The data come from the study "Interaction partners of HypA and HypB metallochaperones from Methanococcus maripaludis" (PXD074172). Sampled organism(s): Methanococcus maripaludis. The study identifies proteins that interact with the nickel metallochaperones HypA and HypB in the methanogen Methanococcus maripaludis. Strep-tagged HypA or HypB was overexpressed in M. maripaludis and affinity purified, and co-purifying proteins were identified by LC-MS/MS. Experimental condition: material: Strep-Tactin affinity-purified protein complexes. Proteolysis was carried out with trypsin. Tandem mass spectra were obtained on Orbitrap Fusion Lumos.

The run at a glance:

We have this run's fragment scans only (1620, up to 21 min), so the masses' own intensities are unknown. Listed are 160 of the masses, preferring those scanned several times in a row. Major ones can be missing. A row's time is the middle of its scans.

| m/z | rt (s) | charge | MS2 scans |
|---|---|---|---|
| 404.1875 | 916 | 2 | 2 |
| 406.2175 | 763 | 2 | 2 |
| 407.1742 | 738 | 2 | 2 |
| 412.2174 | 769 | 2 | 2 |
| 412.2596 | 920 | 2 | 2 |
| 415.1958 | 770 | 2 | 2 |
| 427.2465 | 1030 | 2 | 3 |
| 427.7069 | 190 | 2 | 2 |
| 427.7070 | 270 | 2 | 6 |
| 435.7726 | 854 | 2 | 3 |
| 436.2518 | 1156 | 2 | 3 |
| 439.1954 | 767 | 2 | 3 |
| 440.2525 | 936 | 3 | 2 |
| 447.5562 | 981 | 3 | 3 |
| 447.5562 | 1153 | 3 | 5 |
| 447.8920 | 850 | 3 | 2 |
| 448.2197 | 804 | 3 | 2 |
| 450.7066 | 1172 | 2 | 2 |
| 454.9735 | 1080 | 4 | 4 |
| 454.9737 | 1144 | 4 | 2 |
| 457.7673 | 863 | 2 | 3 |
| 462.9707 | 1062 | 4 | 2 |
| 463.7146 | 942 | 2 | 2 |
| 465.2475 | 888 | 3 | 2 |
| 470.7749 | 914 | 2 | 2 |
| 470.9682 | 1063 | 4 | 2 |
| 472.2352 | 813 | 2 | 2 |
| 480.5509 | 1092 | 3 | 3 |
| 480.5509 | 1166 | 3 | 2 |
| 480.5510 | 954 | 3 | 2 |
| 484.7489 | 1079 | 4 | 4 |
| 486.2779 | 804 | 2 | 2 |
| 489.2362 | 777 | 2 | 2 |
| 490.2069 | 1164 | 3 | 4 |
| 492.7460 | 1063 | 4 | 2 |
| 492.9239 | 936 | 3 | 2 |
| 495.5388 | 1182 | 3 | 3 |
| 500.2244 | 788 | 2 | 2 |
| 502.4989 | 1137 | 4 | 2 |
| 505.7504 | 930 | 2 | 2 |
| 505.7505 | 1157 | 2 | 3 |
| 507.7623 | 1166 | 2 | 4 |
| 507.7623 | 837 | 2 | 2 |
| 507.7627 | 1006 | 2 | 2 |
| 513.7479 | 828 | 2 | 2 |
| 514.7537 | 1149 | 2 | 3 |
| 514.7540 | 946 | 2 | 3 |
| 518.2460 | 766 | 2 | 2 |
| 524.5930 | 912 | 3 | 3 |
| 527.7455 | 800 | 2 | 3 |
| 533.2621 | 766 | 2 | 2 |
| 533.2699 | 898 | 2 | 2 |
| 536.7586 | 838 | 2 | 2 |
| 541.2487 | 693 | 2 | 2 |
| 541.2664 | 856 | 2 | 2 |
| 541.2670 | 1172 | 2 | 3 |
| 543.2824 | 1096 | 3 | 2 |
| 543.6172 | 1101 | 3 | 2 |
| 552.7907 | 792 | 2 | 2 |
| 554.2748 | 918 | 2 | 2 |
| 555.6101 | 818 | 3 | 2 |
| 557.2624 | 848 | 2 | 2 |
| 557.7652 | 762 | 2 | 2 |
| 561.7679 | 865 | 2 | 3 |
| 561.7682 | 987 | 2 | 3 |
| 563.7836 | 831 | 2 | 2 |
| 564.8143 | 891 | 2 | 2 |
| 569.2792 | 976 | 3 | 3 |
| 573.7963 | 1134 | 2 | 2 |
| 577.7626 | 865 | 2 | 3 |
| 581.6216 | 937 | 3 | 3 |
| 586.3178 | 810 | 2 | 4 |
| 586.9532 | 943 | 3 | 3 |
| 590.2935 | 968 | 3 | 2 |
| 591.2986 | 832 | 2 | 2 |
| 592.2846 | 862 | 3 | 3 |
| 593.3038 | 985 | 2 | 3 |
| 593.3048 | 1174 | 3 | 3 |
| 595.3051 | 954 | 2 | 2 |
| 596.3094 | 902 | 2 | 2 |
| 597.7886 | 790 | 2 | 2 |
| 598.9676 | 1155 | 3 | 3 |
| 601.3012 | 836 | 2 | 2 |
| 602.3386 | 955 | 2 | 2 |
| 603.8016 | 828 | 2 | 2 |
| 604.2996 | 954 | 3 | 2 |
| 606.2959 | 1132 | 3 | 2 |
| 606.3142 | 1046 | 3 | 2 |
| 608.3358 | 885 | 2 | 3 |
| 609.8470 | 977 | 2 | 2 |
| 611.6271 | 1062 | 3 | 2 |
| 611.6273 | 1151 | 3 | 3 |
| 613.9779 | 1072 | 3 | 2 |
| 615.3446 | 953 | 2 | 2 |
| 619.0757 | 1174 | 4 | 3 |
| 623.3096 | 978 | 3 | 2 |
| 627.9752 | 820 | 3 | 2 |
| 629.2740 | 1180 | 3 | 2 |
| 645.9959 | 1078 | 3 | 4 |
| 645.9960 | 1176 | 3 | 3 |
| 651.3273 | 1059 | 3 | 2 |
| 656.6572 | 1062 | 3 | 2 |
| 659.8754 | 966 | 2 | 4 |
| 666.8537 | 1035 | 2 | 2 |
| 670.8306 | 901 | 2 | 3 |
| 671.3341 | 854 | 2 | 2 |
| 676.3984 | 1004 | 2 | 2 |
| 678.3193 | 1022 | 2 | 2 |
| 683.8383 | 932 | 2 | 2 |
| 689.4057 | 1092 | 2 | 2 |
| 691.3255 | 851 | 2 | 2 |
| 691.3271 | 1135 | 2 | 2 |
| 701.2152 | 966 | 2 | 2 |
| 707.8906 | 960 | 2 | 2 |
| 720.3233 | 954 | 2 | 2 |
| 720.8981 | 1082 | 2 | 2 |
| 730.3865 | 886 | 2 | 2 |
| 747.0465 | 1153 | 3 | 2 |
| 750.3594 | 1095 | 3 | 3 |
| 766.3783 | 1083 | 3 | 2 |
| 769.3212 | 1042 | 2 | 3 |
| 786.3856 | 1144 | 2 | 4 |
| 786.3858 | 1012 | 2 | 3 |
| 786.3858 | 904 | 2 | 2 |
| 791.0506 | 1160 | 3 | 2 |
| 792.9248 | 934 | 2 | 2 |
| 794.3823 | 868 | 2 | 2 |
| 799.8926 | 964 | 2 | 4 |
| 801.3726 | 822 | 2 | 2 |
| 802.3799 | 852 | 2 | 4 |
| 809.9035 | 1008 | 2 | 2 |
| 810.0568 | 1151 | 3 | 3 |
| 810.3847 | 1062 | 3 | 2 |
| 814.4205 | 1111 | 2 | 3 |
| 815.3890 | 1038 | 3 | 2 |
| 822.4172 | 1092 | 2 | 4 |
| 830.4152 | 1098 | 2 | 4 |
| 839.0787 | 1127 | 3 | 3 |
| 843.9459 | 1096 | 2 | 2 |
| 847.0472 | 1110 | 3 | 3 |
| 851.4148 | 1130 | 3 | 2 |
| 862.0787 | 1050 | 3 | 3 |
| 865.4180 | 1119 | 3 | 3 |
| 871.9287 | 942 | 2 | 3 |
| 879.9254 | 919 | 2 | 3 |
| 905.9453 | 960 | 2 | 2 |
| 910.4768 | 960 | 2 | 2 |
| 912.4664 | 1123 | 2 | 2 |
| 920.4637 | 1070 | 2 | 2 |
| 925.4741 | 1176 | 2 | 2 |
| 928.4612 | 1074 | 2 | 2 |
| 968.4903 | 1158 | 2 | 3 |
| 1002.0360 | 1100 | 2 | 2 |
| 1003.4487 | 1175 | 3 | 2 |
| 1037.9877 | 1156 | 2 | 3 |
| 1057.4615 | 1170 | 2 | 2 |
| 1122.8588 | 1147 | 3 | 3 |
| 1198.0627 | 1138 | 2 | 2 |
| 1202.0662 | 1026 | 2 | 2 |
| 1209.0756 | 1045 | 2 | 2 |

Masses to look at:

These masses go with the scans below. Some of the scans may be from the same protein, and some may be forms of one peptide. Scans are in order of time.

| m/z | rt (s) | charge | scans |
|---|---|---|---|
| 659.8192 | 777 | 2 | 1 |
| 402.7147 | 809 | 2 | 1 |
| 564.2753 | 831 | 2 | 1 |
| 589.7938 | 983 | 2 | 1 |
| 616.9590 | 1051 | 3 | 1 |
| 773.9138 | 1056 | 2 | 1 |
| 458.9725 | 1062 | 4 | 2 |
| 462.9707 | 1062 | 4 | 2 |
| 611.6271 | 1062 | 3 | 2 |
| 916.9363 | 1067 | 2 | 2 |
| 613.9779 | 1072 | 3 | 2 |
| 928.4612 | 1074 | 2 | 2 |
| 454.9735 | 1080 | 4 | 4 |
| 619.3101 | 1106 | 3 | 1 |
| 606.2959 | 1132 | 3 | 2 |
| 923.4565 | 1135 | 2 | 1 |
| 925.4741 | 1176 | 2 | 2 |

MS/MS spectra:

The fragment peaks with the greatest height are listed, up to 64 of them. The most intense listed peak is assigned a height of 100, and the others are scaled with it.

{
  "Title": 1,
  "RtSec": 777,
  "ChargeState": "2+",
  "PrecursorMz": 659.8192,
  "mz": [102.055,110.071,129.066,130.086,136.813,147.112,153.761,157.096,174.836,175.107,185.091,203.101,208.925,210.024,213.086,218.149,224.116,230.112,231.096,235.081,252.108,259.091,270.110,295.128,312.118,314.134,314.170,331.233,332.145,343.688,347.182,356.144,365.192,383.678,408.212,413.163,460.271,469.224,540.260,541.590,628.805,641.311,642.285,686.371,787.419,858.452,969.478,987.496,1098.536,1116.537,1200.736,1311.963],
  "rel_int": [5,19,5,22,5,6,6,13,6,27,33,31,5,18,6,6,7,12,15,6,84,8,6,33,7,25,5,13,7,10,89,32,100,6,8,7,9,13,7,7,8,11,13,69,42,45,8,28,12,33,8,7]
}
Top hit: TTEEATPEEIAK
P(correct): 99%
From: Aspartate-semialdehyde dehydrogenase (asd, A0A8T4H7Z8)
Fragment annotation:
y1: 147.112
y2: 218.149
y3: 331.233
y4: 460.271
y6: 686.371
y6 2+: 343.688
y7: 787.419
y8: 858.452
y9: 987.496
y10: 1116.537
b2: 203.101
b3: 332.145
y1-NH3: 130.086
y9-H2O: 969.478
y10-H2O: 1098.536
b2-H2O: 185.091
b3-H2O: 314.134
a2: 175.107
internal-TE-H2O: 213.086
internal-TE: 231.096
internal-EE: 259.091
internal-EIA: 314.170
internal-PEE: 356.144
internal-PEEI: 469.224
Imm-E: 102.055

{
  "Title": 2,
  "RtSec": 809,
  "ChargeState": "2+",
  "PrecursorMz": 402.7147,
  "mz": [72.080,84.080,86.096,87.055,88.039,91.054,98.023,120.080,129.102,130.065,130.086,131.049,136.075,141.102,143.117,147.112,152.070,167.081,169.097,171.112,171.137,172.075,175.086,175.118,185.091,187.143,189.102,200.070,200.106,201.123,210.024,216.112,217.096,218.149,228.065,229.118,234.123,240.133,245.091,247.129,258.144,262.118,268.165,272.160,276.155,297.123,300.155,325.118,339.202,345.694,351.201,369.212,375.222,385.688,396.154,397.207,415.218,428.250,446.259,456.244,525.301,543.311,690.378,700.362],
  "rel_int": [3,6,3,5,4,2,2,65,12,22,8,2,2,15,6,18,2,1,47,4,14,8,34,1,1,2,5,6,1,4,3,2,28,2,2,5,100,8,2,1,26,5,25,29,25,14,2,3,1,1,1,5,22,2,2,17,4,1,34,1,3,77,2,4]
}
Top hit: NFPAVEK
P(correct): 99%
From: Coenzyme F420 hydrogenase subunit alpha (fruA, Q6LXG9)
Fragment annotation:
y1: 147.112
y2: 276.155
y3: 375.222
y4: 446.259
y5: 543.311
y5 2+: 272.160
y6: 690.378
y6 2+: 345.694
b2: 262.118
y1-H2O: 129.102
y1-NH3: 130.086
y2-H2O: 258.144
y4-H2O: 428.250
y5-H2O: 525.301
b2-NH3: 245.091
a1: 87.055
a2: 234.123
internal-PA-CO: 141.102
internal-AV-CO: 143.117
internal-PA: 169.097
internal-AV: 171.112
internal-VE-CO: 201.123
internal-VE: 229.118
internal-PAV: 268.165
internal-AVE: 300.155
internal-PAVE: 397.207
Imm-V: 72.080
Imm-K-NH3: 84.080
Imm-F: 120.080

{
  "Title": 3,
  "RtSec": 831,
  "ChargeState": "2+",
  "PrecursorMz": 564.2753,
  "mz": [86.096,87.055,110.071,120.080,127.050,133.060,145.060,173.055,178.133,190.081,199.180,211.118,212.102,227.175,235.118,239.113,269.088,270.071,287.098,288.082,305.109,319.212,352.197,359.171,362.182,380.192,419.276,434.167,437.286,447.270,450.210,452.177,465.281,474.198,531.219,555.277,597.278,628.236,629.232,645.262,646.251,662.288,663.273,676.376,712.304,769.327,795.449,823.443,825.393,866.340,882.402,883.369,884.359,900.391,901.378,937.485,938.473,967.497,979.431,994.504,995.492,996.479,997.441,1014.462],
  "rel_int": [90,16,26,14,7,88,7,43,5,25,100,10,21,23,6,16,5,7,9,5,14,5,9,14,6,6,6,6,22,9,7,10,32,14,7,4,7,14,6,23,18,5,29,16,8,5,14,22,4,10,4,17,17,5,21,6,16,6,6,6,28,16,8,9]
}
Top hit: unassigned

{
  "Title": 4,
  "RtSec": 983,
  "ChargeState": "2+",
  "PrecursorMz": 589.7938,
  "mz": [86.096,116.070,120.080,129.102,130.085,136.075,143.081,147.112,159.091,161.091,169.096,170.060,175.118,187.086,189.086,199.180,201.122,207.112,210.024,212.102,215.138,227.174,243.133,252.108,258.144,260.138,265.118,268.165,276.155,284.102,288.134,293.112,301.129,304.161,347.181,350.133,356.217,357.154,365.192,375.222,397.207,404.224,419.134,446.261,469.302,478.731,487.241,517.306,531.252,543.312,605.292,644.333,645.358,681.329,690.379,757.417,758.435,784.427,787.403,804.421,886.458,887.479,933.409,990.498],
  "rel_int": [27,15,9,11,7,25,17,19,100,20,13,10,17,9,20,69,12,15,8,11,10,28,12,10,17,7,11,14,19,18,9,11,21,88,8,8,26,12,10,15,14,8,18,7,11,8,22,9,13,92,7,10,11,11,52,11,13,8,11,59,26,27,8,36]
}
Relative to scan 2, this peptide measures about 374.16 Da heavier. The peaks in common include that scan's y1, y2, y3, y4, y5 and y6.
Top hit: STWNFPAVEK
P(correct): 99%
From: Coenzyme F420 hydrogenase subunit alpha (fruA, Q6LXG9)
Fragment annotation:
y1: 147.112
y2: 276.155
y3: 375.222
y4: 446.261
y5: 543.312
y6: 690.379
y7: 804.421
y8: 990.498
b2: 189.086
y1-H2O: 129.102
y1-NH3: 130.085
y2-H2O: 258.144
y8-NH3 2+: 487.241
b3-H2O: 357.154
a2: 161.091
internal-PA: 169.096
internal-TW-CO: 260.138
internal-PAV: 268.165
internal-TW: 288.134
internal-WN: 301.129
internal-PAVE: 397.207
Imm-F: 120.080
Imm-W: 159.091

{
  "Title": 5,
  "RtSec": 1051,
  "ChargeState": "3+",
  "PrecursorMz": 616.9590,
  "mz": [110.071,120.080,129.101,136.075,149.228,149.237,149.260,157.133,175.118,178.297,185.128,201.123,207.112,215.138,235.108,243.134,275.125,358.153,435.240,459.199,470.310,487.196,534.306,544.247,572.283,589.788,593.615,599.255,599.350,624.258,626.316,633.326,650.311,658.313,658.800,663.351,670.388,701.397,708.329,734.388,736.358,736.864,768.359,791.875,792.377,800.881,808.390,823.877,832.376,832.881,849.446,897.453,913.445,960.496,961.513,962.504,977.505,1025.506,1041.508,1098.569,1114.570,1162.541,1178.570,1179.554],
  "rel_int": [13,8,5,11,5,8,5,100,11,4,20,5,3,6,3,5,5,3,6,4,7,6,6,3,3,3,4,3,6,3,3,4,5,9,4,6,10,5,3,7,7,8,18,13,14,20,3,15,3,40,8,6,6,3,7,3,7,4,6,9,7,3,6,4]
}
Top hit: AIEGYHH[Oxidation]QYAEVIM[Oxidation]R
P(correct): 65%
From: Coenzyme F420 hydrogenase subunit alpha (fruA, Q6LXG9), if the peptide is right
Fragment annotation:
y1: 175.118
y3: 435.240
y4: 534.306
y5: 663.351
y6: 734.388
y7: 897.453
y8: 1025.506
y9: 1178.570
y9 2+: 589.788
y10 2+: 658.313
y12 2+: 768.359
y13 2+: 832.881
b2: 185.128
y4-CH4SO: 470.310
y5-CH4SO: 599.350
y6-CH4SO: 670.388
y8-CH4SO: 961.513
y9-CH4SO: 1114.570
y10-CH4SO 2+: 626.316
y12-CH4SO 2+: 736.358
y13-CH4SO 2+: 800.881
y13-H2O 2+: 823.877
a2: 157.133
internal-YA-CO: 207.112
internal-IE-CO: 215.138
internal-YA: 235.108
internal-IE: 243.134
internal-GYH: 358.153
internal-EGYH: 487.196
Imm-H: 110.071
Imm-Y: 136.075
y12-CH4SO 2+ isotope: 736.864

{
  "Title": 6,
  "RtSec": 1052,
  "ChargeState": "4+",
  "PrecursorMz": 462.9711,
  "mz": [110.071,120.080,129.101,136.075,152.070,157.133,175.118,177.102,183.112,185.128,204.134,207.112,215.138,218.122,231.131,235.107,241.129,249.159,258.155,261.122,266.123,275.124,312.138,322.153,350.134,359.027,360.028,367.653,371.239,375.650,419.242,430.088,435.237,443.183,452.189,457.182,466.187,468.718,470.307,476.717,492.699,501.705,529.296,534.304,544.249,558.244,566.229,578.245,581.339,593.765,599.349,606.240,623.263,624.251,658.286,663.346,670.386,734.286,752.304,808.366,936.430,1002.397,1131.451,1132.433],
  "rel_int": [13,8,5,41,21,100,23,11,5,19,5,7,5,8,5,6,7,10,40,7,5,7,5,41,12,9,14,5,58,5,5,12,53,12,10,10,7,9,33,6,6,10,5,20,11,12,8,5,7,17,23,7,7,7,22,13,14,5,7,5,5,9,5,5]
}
Top hit: none found

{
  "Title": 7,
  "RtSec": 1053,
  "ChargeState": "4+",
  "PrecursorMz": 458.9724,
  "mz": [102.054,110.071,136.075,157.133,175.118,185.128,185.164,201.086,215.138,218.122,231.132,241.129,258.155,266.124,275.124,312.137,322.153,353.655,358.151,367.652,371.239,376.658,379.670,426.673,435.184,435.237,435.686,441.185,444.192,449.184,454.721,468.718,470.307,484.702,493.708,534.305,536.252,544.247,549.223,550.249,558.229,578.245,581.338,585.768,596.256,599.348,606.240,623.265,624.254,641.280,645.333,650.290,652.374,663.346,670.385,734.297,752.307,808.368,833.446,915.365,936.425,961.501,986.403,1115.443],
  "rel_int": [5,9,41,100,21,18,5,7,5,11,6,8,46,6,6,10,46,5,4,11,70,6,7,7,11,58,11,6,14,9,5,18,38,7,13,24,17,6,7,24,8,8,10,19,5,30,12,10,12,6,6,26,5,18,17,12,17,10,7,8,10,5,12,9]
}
Top hit: AIEGYHHQYAEVIM[Oxidation]R
P(correct): 99%
From: Coenzyme F420 hydrogenase subunit alpha (fruA, Q6LXG9)
Fragment annotation:
y1: 175.118
y2: 322.153
y3: 435.237
y3 2+: 218.122
y4: 534.305
y5: 663.346
b2: 185.128
b7: 808.368
b8: 936.425
b8 2+: 468.718
b9 2+: 550.249
b10 2+: 585.768
b11 2+: 650.290
y2-CH4SO: 258.155
y3-CH4SO: 371.239
y4-CH4SO: 470.307
y5-CH4SO: 599.348
y5-H2O: 645.333
y6-CH4SO: 670.385
y7-CH4SO: 833.446
y8-CH4SO: 961.501
b11-H2O 2+: 641.280
a2: 157.133
parent-NH3 4+: 454.721
internal-AE: 201.086
internal-HQ: 266.124
internal-HH: 275.124
internal-GYH: 358.151
Imm-E: 102.054
Imm-H: 110.071
Imm-Y: 136.075

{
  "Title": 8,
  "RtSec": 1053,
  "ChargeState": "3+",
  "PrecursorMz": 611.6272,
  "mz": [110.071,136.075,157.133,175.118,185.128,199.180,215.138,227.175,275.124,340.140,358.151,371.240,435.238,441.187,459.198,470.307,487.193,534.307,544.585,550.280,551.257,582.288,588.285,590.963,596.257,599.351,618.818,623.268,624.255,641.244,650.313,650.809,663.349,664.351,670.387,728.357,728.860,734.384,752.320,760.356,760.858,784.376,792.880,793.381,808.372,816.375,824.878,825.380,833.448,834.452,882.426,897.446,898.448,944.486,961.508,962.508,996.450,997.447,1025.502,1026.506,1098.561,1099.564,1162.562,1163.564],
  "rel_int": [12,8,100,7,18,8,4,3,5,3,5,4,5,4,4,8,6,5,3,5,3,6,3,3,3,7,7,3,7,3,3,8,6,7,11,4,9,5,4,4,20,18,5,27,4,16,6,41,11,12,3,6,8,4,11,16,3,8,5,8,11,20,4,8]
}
Same neutral mass as scan 7, at another charge and at about the same time. Recurring here: scan 7's b2, b7, y1, y3, y4 and y5.
Top hit: AIEGYHHQYAEVIM[Oxidation]R
P(correct): 99%
From: Coenzyme F420 hydrogenase subunit alpha (fruA, Q6LXG9)
Fragment annotation:
y1: 175.118
y3: 435.238
y4: 534.307
y5: 663.349
y6: 734.384
y7: 897.446
y8: 1025.502
y9: 1162.562
y10 2+: 650.313
y12 2+: 760.356
y13 2+: 824.878
b2: 185.128
b7: 808.372
y3-CH4SO: 371.240
y4-CH4SO: 470.307
y5-CH4SO: 599.351
y6-CH4SO: 670.387
y7-CH4SO: 833.448
y8-CH4SO: 961.508
y9-CH4SO: 1098.561
y12-CH4SO 2+: 728.357
y13-CH4SO 2+: 792.880
a2: 157.133
internal-GYH: 358.151
internal-EGYH: 487.193
Imm-H: 110.071
Imm-Y: 136.075

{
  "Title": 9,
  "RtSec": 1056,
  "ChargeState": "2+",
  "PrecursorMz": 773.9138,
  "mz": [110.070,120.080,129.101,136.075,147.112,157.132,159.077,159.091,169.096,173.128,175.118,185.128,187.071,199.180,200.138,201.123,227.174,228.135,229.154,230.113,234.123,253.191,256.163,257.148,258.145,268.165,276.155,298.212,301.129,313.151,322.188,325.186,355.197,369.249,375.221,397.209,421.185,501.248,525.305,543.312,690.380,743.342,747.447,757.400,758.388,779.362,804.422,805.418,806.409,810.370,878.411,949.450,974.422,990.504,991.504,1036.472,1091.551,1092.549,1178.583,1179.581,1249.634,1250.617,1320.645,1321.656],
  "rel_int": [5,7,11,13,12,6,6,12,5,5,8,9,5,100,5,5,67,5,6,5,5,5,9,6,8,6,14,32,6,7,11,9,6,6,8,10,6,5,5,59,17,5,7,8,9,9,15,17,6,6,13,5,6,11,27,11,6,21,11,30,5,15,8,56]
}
Against scan 4, this peptide measures about 368.24 Da heavier. The peaks in common include that scan's y1, y2, y3, y5, y6, y7 and y8.
Top hit: IIAASTWNFPAVEK
P(correct): 99%
From: Coenzyme F420 hydrogenase subunit alpha (fruA, Q6LXG9)
Fragment annotation:
y1: 147.112
y2: 276.155
y3: 375.221
y5: 543.312
y6: 690.380
y7: 804.422
y8: 990.504
y9: 1091.551
y10: 1178.583
y12: 1320.645
b2: 227.174
b3: 298.212
b4: 369.249
y1-H2O: 129.101
y2-H2O: 258.145
y5-H2O: 525.305
a2: 199.180
internal-IA-CO: 157.132
internal-AS: 159.077
internal-PA: 169.096
internal-IA: 185.128
internal-AAS: 230.113
internal-IAA: 256.163
internal-PAV: 268.165
internal-WN: 301.129
internal-PAVE: 397.209
Imm-F: 120.080
Imm-W: 159.091

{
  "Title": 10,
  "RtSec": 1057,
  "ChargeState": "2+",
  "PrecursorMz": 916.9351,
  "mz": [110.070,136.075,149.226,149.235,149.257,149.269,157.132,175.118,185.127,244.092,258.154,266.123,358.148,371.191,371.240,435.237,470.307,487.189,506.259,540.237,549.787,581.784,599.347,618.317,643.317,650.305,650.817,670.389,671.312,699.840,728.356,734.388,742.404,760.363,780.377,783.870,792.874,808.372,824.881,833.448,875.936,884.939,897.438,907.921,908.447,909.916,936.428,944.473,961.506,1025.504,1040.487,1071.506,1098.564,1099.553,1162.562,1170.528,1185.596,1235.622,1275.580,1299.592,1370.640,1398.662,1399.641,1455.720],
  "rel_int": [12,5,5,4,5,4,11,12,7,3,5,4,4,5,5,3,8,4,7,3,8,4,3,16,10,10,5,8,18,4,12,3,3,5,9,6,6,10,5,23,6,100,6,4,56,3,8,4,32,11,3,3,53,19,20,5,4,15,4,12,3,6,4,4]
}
Same neutral mass as scan 8, at another charge and at about the same time. Shared peaks include that scan's y3, y6, y7, y8, y9, y10 2+, y12 2+ and y13 2+.
Top hit: AIEGYHHQYAEVIM[Oxidation]R
P(correct): 99%
From: Coenzyme F420 hydrogenase subunit alpha (fruA, Q6LXG9)
Fragment annotation:
y1: 175.118
y3: 435.237
y6: 734.388
y7: 897.438
y8: 1025.504
y9: 1162.562
y9 2+: 581.784
y10 2+: 650.305
y12 2+: 760.363
y13 2+: 824.881
b2: 185.127
b4: 371.191
b6: 671.312
b7: 808.372
b8: 936.428
b10: 1170.528
b11: 1299.592
b12: 1398.662
y2-CH4SO: 258.154
y3-CH4SO: 371.240
y4-CH4SO: 470.307
y5-CH4SO: 599.347
y6-CH4SO: 670.389
y7-CH4SO: 833.448
y8-CH4SO: 961.506
y9-CH4SO: 1098.564
y9-CH4SO 2+: 549.787
y10-CH4SO: 1235.622
y10-CH4SO 2+: 618.317
y12-CH4SO 2+: 728.356
y13-CH4SO 2+: 792.874
a2: 157.132
a6: 643.317
a7: 780.377
a12: 1370.640
parent-CH4SO 2+: 884.939
parent-H2O 2+: 907.921
internal-GYH: 358.148
internal-EGYH: 487.189
Imm-H: 110.070
Imm-Y: 136.075

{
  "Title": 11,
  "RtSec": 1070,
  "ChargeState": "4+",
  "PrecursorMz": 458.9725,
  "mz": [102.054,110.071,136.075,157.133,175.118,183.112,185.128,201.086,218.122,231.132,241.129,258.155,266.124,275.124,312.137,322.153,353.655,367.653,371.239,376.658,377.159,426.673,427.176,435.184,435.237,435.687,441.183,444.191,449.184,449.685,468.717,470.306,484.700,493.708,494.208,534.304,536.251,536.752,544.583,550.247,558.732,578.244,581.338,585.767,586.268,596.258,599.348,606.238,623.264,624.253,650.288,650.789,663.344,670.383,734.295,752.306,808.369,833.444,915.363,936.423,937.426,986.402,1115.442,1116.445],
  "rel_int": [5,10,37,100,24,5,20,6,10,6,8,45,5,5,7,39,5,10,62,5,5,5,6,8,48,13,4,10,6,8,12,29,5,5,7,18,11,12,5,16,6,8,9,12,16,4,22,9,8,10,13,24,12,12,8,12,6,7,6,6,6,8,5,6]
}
Same precursor as scan 7 and at about the same time. Shared peaks include scan 7's b10 2+, b11 2+, y1, y2, y3, y3 2+, y4 and y5.
Top hit: AIEGYHHQYAEVIM[Oxidation]R
P(correct): 99%
From: Coenzyme F420 hydrogenase subunit alpha (fruA, Q6LXG9)
Fragment annotation:
y1: 175.118
y2: 322.153
y3: 435.237
y3 2+: 218.122
y4: 534.304
y5: 663.344
b2: 185.128
b7: 808.369
b8: 936.423
b8 2+: 468.717
b9 2+: 550.247
b10 2+: 585.767
b11 2+: 650.288
y2-CH4SO: 258.155
y3-CH4SO: 371.239
y4-CH4SO: 470.306
y5-CH4SO: 599.348
y6-CH4SO: 670.383
y7-CH4SO: 833.444
a2: 157.133
internal-AE: 201.086
internal-HQ: 266.124
internal-HH: 275.124
Imm-E: 102.054
Imm-H: 110.071
Imm-Y: 136.075
b10 2+ isotope: 586.268
b8 isotope: 937.426

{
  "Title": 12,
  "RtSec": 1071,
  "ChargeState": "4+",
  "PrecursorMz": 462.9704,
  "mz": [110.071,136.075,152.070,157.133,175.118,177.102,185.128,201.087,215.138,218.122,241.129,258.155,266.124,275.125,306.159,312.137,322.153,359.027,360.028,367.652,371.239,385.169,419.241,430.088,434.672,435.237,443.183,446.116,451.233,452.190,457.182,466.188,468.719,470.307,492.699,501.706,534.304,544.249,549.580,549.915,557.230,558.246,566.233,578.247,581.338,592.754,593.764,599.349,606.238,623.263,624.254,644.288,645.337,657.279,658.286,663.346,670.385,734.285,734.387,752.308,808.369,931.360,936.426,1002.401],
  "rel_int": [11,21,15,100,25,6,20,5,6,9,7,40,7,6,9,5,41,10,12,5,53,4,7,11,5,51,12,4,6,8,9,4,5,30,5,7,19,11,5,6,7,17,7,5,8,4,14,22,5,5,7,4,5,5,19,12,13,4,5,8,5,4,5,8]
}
Top hit: no reliable match

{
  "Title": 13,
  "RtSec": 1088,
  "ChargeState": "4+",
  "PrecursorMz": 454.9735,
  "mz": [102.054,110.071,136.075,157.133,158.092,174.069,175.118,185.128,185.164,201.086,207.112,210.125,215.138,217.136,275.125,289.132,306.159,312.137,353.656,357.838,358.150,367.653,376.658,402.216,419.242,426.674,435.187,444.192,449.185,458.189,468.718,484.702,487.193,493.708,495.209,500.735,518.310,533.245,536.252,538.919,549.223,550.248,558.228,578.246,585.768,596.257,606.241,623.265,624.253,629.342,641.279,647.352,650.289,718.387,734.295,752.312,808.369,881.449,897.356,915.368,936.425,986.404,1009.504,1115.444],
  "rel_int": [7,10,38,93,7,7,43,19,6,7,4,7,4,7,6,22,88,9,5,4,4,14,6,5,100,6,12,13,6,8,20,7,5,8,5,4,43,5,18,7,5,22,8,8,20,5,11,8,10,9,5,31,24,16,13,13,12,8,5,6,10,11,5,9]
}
Against scan 10, the neutral mass is about 15.99 Da lighter. Recurring here: that scan's b2, b7, b8 and y1. Moved by the same mass: that scan's y3 to 419.242, y6 to 718.387, y7 to 881.449, y8 to 1009.504.
Top hit: AIEGYHHQYAEVIMR
P(correct): 99%
From: Coenzyme F420 hydrogenase subunit alpha (fruA, Q6LXG9)
Fragment annotation:
y1: 175.118
y2: 306.159
y3: 419.242
y3 2+: 210.125
y4: 518.310
y5: 647.352
y6: 718.387
y7: 881.449
y8: 1009.504
b2: 185.128
b7: 808.369
b8: 936.425
b8 2+: 468.718
b9 2+: 550.248
b10 2+: 585.768
b11 2+: 650.289
y1-NH3: 158.092
y2-NH3: 289.132
y3-NH3: 402.216
y5-H2O: 629.342
b11-H2O 2+: 641.279
a2: 157.133
internal-AE: 201.086
internal-HH: 275.125
internal-GYH: 358.150
internal-EGYH: 487.193
internal-GYHH: 495.209
Imm-E: 102.054
Imm-H: 110.071
Imm-Y: 136.075

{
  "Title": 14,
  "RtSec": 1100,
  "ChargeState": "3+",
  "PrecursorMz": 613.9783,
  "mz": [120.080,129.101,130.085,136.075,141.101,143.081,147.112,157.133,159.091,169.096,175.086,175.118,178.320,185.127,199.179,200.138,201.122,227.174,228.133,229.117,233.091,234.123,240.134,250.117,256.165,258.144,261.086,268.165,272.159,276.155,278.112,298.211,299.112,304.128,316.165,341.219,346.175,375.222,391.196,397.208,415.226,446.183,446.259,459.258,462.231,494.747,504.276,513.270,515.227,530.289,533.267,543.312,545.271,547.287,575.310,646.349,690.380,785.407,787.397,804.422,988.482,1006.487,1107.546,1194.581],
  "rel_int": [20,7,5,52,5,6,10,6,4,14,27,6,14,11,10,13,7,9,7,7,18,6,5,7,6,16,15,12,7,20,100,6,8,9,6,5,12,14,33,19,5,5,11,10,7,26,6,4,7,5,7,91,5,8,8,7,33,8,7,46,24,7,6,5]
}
Relative to scan 9, this peptide measures about 293.10 Da heavier. The peaks in common include that scan's y1, y2, y3, y5, y6 and y7.
Top hit: YNIIAASTW[Oxidation]NFPAVEK
P(correct): 90%
From: Coenzyme F420 hydrogenase subunit alpha (fruA, Q6LXG9)
Fragment annotation:
y1: 147.112
y2: 276.155
y3: 375.222
y4: 446.259
y5: 543.312
y5 2+: 272.159
y6: 690.380
y7: 804.422
y8: 1006.487
y9: 1107.546
y10: 1194.581
b2: 278.112
b3: 391.196
b4: 504.276
b6: 646.349
y1-H2O: 129.101
y1-NH3: 130.085
y2-H2O: 258.144
y7-NH3: 787.397
y8-H2O: 988.482
y8-H2O 2+: 494.747
y9-H2O 2+: 545.271
b2-NH3: 261.086
a2: 250.117
internal-PA-CO: 141.101
internal-AA: 143.081
internal-IA-CO: 157.133
internal-PA: 169.096
internal-IA: 185.127
internal-II-CO: 199.179
internal-NI-CO: 200.138
internal-VE-CO: 201.122
internal-II: 227.174
internal-NI: 228.133
internal-VE: 229.117
internal-IAA: 256.165
internal-PAV: 268.165
internal-IIA: 298.211
internal-TW[Oxidation]: 304.128
internal-FPA: 316.165
internal-NII: 341.219
internal-PAVE: 397.208
Imm-F: 120.080
Imm-Y: 136.075
Imm-W: 159.091

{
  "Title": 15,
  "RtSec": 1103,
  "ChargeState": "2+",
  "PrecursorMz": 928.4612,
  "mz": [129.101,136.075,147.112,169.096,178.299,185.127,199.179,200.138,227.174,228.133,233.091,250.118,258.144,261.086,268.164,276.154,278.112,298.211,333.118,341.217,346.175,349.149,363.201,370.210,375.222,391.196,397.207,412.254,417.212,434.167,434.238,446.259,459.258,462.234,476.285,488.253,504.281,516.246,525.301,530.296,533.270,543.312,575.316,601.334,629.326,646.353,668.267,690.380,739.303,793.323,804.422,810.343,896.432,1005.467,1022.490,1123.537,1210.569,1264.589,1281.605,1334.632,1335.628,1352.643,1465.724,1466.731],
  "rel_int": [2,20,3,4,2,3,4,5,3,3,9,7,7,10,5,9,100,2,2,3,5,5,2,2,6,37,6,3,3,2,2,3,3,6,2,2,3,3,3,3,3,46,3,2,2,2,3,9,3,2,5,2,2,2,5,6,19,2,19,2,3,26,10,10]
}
Compared with scan 14, the neutral mass is about 15.99 Da heavier. Shared peaks include that scan's b6, y1, y2, y3, y4, y5, y6 and y7. Moved by the same mass: scan 14's y8 to 1022.490, y9 to 1123.537, y10 to 1210.569.
Top hit: YNIIAASTW[Dioxidation]NFPAVEK
P(correct): 90%
From: Coenzyme F420 hydrogenase subunit alpha (fruA, Q6LXG9)
Fragment annotation:
y1: 147.112
y2: 276.154
y3: 375.222
y4: 446.259
y5: 543.312
y6: 690.380
y7: 804.422
y8: 1022.490
y9: 1123.537
y10: 1210.569
y11: 1281.605
y12: 1352.643
y13: 1465.724
b2: 278.112
b3: 391.196
b4: 504.281
b5: 575.316
b6: 646.353
y1-H2O: 129.101
y2-H2O: 258.144
y5-H2O: 525.301
y8-NH3: 1005.467
y11-NH3: 1264.589
y12-H2O: 1334.632
y12-NH3: 1335.628
b2-NH3: 261.086
b6-NH3: 629.326
a2: 250.118
a3: 363.201
a4: 476.285
internal-PA: 169.096
internal-IA: 185.127
internal-II-CO: 199.179
internal-NI-CO: 200.138
internal-II: 227.174
internal-NI: 228.133
internal-PAV: 268.164
internal-IIA: 298.211
internal-W[Dioxidation]N: 333.118
internal-NII: 341.217
internal-PAVE: 397.207
internal-NIIA: 412.254
internal-TW[Dioxidation]N: 434.167
Imm-Y: 136.075
y13 isotope: 1466.731

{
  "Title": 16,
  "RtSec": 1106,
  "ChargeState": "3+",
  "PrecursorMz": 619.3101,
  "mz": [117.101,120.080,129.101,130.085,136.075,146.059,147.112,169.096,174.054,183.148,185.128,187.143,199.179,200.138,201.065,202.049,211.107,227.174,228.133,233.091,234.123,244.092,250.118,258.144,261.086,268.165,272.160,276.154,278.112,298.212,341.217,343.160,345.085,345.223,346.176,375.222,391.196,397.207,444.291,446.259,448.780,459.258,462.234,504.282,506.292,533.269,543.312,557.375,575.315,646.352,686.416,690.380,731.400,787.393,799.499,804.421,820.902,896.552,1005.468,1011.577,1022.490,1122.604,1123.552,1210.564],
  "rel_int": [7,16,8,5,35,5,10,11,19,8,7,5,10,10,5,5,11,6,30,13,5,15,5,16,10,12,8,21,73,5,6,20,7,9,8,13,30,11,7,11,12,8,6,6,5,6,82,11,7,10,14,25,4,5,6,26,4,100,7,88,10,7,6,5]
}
Same neutral mass as scan 15, at another charge and at about the same time. The peaks in common include scan 15's y2, y3, y4, y5, y6, y7, y8 and y10.
Top hit: YNIIAASTW[Dioxidation]NFPAVEK
P(correct): 90%
From: Coenzyme F420 hydrogenase subunit alpha (fruA, Q6LXG9)
Fragment annotation:
y1: 147.112
y2: 276.154
y3: 375.222
y4: 446.259
y5: 543.312
y5 2+: 272.160
y6: 690.380
y7: 804.421
y8: 1022.490
y10: 1210.564
b2: 278.112
b3: 391.196
b4: 504.282
b5: 575.315
b6: 646.352
y1-H2O: 129.101
y1-NH3: 130.085
y2-H2O: 258.144
y7-NH3: 787.393
y8-NH3: 1005.468
b2-NH3: 261.086
a2: 250.118
internal-PA: 169.096
internal-IA: 185.128
internal-II-CO: 199.179
internal-NI-CO: 200.138
internal-II: 227.174
internal-NI: 228.133
internal-PAV: 268.165
internal-IIA: 298.212
internal-NII: 341.217
internal-PAVE: 397.207
Imm-F: 120.080
Imm-Y: 136.075

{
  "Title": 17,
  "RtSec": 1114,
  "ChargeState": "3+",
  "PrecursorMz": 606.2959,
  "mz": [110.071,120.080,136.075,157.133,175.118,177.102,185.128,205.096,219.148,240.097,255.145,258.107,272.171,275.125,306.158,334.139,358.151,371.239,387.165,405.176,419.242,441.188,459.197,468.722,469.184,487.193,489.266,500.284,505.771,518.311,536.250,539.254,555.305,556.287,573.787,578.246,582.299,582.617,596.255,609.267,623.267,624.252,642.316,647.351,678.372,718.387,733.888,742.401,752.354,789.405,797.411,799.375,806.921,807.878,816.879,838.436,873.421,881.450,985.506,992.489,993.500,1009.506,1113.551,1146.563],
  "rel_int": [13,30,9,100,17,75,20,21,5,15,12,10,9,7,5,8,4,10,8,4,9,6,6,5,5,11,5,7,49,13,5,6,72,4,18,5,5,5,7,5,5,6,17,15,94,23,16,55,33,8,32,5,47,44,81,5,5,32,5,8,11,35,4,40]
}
Same neutral mass as scan 13, at another charge and at about the same time. Shared peaks include scan 13's y1, y2, y3, y4, y5, y6, y7 and y8.
Top hit: AIEGYHHQYAEVIMR
P(correct): 99%
From: Coenzyme F420 hydrogenase subunit alpha (fruA, Q6LXG9)
Fragment annotation:
y1: 175.118
y2: 306.158
y3: 419.242
y4: 518.311
y5: 647.351
y6: 718.387
y7: 881.450
y8: 1009.506
y9: 1146.563
y9 2+: 573.787
y10 2+: 642.316
y12 2+: 752.354
y13 2+: 816.879
y14 2+: 873.421
y14 3+: 582.617
b2: 185.128
b8 2+: 468.722
y8-NH3: 992.489
y13-H2O 2+: 807.878
a2: 157.133
internal-HH: 275.125
internal-GYH: 358.151
internal-EGYH: 487.193
Imm-H: 110.071
Imm-Y: 136.075

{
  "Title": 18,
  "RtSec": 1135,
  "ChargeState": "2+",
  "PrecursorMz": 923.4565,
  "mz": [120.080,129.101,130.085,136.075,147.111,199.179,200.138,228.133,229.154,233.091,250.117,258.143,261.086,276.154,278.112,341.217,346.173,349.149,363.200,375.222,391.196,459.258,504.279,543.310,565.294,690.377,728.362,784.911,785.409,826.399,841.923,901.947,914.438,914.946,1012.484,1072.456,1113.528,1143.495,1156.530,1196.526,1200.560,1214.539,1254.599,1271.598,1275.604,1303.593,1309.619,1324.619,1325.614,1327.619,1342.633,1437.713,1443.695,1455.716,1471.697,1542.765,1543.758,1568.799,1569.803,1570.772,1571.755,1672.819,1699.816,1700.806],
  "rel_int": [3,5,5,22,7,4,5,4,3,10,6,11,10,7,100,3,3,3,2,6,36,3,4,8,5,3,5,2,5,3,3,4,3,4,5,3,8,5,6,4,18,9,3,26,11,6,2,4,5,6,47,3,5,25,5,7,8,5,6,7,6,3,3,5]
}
Top hit: no peptide assigned

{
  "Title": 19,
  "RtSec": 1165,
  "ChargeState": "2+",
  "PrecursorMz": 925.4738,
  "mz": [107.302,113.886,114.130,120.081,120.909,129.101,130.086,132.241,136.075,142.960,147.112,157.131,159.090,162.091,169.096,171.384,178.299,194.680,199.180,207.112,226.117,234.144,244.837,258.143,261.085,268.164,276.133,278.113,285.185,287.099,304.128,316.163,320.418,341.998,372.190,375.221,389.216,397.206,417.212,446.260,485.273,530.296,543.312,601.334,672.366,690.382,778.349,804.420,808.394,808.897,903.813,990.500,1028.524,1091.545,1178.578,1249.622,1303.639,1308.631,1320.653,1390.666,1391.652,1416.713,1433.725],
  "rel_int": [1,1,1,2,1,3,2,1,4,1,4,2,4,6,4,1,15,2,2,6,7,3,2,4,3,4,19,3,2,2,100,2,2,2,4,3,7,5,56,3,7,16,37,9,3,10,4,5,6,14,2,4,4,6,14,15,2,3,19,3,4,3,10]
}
Relative to scan 15, the neutral mass is about 5.97 Da lighter. Shared peaks include scan 15's y1, y3, y4, y5, y6 and y7.
Top hit: [Delta:H(2)C(2)]-YNIIAASTWNFPAVEK
P(correct): 90%
From: Coenzyme F420 hydrogenase subunit alpha (fruA, Q6LXG9)
Fragment annotation:
y1: 147.112
y3: 375.221
y4: 446.260
y5: 543.312
y6: 690.382
y7: 804.420
y8: 990.500
y9: 1091.545
y10: 1178.578
y11: 1249.622
y12: 1320.653
y13: 1433.725
b2: 304.128
b3: 417.212
b4: 530.296
b5: 601.334
b6: 672.366
y1-H2O: 129.101
y1-NH3: 130.086
y2-H2O: 258.143
y12-NH3: 1303.639
y13-NH3: 1416.713
b2-NH3: 287.099
b9-H2O: 1028.524
a1: 162.091
a2: 276.133
a3: 389.216
internal-PA: 169.096
internal-PAV: 268.164
internal-FPA: 316.163
internal-PAVE: 397.206
Imm-F: 120.081
Imm-Y: 136.075
Imm-W: 159.090

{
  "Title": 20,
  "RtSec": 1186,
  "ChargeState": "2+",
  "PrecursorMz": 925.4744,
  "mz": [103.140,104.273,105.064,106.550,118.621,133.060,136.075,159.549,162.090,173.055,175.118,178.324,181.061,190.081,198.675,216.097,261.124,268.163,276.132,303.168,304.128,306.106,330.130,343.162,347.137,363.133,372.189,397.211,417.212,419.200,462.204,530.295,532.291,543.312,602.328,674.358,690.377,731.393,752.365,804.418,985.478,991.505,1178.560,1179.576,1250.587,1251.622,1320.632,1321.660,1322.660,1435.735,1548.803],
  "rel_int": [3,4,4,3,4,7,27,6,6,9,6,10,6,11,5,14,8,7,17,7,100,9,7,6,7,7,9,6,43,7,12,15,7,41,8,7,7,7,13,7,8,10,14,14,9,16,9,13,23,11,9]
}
Top hit: [Delta:H(2)C(2)]-YNIIAASTWNFPAVEK
P(correct): 40%
From: Coenzyme F420 hydrogenase subunit alpha (fruA, Q6LXG9), if the peptide is right
Fragment annotation:
y5: 543.312
y6: 690.377
y7: 804.418
b2: 304.128
b3: 417.212
b4: 530.295
a1: 162.090
a2: 276.132
internal-PAV: 268.163
Imm-Y: 136.075

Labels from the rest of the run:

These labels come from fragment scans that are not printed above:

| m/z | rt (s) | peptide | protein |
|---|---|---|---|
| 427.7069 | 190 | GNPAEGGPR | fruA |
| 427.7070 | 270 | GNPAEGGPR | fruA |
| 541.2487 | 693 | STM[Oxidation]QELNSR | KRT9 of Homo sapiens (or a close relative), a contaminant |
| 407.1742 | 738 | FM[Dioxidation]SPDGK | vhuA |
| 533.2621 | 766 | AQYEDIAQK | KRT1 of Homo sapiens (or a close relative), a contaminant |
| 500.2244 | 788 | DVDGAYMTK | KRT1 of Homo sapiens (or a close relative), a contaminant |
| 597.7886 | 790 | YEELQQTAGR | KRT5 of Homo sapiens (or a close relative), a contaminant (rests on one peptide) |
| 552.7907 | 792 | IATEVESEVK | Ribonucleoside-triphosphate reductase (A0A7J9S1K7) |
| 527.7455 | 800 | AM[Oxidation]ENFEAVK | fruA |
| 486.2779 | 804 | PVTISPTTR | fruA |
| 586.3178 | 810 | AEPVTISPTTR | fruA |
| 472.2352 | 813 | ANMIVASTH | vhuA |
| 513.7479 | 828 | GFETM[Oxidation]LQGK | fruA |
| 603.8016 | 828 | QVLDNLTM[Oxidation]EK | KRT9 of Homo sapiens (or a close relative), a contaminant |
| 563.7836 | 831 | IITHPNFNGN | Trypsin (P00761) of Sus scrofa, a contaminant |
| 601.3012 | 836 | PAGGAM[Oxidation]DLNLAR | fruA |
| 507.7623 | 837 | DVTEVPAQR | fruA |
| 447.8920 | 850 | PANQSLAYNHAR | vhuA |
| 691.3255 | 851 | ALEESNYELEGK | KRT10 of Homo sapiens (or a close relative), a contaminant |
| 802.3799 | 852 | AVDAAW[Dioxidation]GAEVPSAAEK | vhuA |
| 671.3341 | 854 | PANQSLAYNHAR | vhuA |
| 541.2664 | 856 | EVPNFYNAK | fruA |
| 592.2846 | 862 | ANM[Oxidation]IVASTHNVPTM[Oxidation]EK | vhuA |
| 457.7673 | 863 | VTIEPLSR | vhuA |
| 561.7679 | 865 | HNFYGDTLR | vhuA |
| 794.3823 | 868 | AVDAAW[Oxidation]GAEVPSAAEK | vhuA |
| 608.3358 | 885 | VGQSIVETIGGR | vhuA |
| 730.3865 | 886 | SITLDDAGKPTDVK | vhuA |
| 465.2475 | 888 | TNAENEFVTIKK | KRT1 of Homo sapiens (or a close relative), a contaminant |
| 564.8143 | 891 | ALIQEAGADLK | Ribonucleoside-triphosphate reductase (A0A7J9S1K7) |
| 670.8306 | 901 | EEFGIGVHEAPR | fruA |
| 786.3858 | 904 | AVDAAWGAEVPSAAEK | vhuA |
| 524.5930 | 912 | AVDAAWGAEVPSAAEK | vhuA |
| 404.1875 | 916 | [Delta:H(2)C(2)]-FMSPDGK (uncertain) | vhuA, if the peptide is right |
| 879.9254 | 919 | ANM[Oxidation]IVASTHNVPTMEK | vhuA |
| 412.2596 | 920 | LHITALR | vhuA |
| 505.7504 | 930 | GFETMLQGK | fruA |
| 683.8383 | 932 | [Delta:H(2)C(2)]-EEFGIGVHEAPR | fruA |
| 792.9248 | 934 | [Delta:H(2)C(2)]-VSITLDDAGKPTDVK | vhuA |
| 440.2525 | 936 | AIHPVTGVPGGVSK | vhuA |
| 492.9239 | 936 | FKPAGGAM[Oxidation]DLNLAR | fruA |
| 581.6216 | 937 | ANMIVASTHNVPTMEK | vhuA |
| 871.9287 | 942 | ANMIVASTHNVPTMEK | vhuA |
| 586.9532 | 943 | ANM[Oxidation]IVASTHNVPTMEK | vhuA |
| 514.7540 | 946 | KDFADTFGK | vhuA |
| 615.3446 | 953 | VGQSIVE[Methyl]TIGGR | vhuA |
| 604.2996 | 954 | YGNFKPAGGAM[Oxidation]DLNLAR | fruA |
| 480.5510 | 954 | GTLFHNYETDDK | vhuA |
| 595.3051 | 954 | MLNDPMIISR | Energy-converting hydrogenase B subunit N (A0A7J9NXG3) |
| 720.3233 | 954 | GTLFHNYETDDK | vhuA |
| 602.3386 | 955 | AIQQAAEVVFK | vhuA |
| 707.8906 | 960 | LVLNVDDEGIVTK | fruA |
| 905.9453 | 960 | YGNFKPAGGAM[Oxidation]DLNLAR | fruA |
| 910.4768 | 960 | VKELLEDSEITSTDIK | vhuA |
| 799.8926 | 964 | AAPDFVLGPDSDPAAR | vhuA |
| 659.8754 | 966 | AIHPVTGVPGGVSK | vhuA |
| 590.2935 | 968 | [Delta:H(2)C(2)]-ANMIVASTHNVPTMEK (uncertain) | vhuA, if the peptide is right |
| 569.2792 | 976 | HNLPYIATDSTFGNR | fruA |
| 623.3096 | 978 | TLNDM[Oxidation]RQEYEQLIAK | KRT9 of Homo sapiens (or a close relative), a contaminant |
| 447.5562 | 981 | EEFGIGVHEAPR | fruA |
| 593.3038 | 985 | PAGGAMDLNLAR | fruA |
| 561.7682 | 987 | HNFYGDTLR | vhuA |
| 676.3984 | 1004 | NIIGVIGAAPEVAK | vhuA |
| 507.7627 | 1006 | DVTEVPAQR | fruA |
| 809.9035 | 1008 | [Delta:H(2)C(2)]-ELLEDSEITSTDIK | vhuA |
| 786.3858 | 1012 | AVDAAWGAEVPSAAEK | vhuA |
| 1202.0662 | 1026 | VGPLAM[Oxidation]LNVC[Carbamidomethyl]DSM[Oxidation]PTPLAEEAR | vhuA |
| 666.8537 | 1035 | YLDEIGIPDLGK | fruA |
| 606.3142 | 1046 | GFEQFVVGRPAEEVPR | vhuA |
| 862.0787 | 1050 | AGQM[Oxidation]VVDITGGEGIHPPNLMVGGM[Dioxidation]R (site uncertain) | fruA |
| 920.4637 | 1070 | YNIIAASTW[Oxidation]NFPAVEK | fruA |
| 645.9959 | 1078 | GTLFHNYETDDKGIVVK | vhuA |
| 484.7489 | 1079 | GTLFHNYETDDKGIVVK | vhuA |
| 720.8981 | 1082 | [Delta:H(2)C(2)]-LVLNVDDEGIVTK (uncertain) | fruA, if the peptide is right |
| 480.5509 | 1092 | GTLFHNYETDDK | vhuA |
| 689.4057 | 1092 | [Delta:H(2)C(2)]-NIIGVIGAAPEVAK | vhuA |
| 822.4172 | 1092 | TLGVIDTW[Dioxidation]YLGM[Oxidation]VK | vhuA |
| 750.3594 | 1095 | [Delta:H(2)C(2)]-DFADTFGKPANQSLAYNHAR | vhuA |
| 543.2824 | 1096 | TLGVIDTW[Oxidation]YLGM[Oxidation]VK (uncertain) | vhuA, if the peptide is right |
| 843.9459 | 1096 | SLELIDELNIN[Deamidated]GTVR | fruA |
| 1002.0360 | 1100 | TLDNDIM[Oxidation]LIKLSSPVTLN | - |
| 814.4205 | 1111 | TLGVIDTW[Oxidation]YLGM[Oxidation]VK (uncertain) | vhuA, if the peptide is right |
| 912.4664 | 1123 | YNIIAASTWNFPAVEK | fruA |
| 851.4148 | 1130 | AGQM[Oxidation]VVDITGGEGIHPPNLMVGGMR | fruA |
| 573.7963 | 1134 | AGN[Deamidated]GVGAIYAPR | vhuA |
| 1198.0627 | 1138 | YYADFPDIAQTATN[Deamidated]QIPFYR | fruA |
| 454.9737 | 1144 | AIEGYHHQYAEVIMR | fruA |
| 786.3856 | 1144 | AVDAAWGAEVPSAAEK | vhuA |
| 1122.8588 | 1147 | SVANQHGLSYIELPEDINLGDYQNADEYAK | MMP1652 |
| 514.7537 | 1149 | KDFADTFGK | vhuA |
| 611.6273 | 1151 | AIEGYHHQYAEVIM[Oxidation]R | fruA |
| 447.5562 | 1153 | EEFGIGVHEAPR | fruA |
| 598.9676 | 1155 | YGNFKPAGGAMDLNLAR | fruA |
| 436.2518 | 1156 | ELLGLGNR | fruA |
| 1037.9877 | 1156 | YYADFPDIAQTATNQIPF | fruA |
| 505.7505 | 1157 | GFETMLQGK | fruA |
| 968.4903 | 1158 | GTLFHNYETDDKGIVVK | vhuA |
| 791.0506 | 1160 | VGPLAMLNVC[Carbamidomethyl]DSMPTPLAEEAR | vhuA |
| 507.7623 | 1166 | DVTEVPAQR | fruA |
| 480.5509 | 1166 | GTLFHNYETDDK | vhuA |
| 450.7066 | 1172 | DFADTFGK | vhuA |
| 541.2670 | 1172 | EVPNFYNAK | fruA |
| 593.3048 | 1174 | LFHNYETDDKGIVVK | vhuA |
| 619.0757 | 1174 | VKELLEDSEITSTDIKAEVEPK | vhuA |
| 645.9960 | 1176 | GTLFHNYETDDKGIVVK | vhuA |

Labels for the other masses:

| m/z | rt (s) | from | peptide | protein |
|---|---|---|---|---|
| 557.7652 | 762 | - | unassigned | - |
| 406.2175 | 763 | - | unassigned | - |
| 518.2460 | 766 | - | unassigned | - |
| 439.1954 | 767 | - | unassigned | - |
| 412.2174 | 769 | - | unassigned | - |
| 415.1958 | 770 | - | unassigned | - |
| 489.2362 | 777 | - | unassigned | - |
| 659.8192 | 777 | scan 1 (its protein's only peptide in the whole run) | TTEEATPEEIAK | asd (rests on one peptide) |
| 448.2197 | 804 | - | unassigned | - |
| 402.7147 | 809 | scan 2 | NFPAVEK | fruA |
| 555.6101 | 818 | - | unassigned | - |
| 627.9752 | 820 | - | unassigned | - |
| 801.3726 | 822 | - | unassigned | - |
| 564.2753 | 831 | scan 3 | unassigned | - |
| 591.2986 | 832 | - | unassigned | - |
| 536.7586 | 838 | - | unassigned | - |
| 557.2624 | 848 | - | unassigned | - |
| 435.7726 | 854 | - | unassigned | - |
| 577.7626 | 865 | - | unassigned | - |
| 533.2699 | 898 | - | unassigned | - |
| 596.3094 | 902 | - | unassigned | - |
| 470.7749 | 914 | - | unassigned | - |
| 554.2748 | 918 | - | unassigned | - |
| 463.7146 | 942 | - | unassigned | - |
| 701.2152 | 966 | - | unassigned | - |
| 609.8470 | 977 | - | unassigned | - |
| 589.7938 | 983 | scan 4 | STWNFPAVEK | fruA |
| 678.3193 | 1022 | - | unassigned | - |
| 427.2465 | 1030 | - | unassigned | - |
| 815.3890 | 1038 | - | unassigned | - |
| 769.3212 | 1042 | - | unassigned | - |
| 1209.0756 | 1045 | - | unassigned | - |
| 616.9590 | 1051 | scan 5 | AIEGYHH[Oxidation]QYAEVIM[Oxidation]R (uncertain) | fruA, if the peptide is right |
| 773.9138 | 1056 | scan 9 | IIAASTWNFPAVEK | fruA |
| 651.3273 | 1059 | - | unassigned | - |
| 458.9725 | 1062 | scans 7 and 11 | AIEGYHHQYAEVIM[Oxidation]R | fruA |
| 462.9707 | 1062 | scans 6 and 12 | unassigned | - |
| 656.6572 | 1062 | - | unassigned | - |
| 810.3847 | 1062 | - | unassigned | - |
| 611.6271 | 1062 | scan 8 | AIEGYHHQYAEVIM[Oxidation]R | fruA |
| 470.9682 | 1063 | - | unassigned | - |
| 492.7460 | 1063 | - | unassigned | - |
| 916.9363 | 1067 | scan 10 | AIEGYHHQYAEVIM[Oxidation]R | fruA |
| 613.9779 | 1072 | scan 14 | YNIIAASTW[Oxidation]NFPAVEK | fruA |
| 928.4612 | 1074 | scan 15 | YNIIAASTW[Dioxidation]NFPAVEK | fruA |
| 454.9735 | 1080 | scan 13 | AIEGYHHQYAEVIMR | fruA |
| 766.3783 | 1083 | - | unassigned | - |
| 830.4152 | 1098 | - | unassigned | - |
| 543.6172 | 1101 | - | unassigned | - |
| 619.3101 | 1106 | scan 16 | YNIIAASTW[Dioxidation]NFPAVEK | fruA |
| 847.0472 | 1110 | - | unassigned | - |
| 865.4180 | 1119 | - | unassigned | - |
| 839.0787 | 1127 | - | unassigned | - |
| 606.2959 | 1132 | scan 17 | AIEGYHHQYAEVIMR | fruA |
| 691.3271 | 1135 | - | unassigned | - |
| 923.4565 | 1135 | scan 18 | unassigned | - |
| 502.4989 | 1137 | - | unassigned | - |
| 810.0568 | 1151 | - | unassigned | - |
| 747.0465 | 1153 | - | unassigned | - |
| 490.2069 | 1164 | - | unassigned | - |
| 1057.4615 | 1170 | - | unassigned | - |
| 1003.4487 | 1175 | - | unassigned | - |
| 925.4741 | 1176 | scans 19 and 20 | [Delta:H(2)C(2)]-YNIIAASTWNFPAVEK | fruA |
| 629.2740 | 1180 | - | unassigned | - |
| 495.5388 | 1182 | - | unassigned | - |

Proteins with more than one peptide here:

- Scans 2, 4, 7, 8, 9, 10, 11, 13, 14, 15, 16, 17 and 19: 5 peptides of Coenzyme F420 hydrogenase subunit alpha (fruA, Q6LXG9). These scans cover residues 356-386 of its 414 residues. Scans 5 and 20 may belong here too.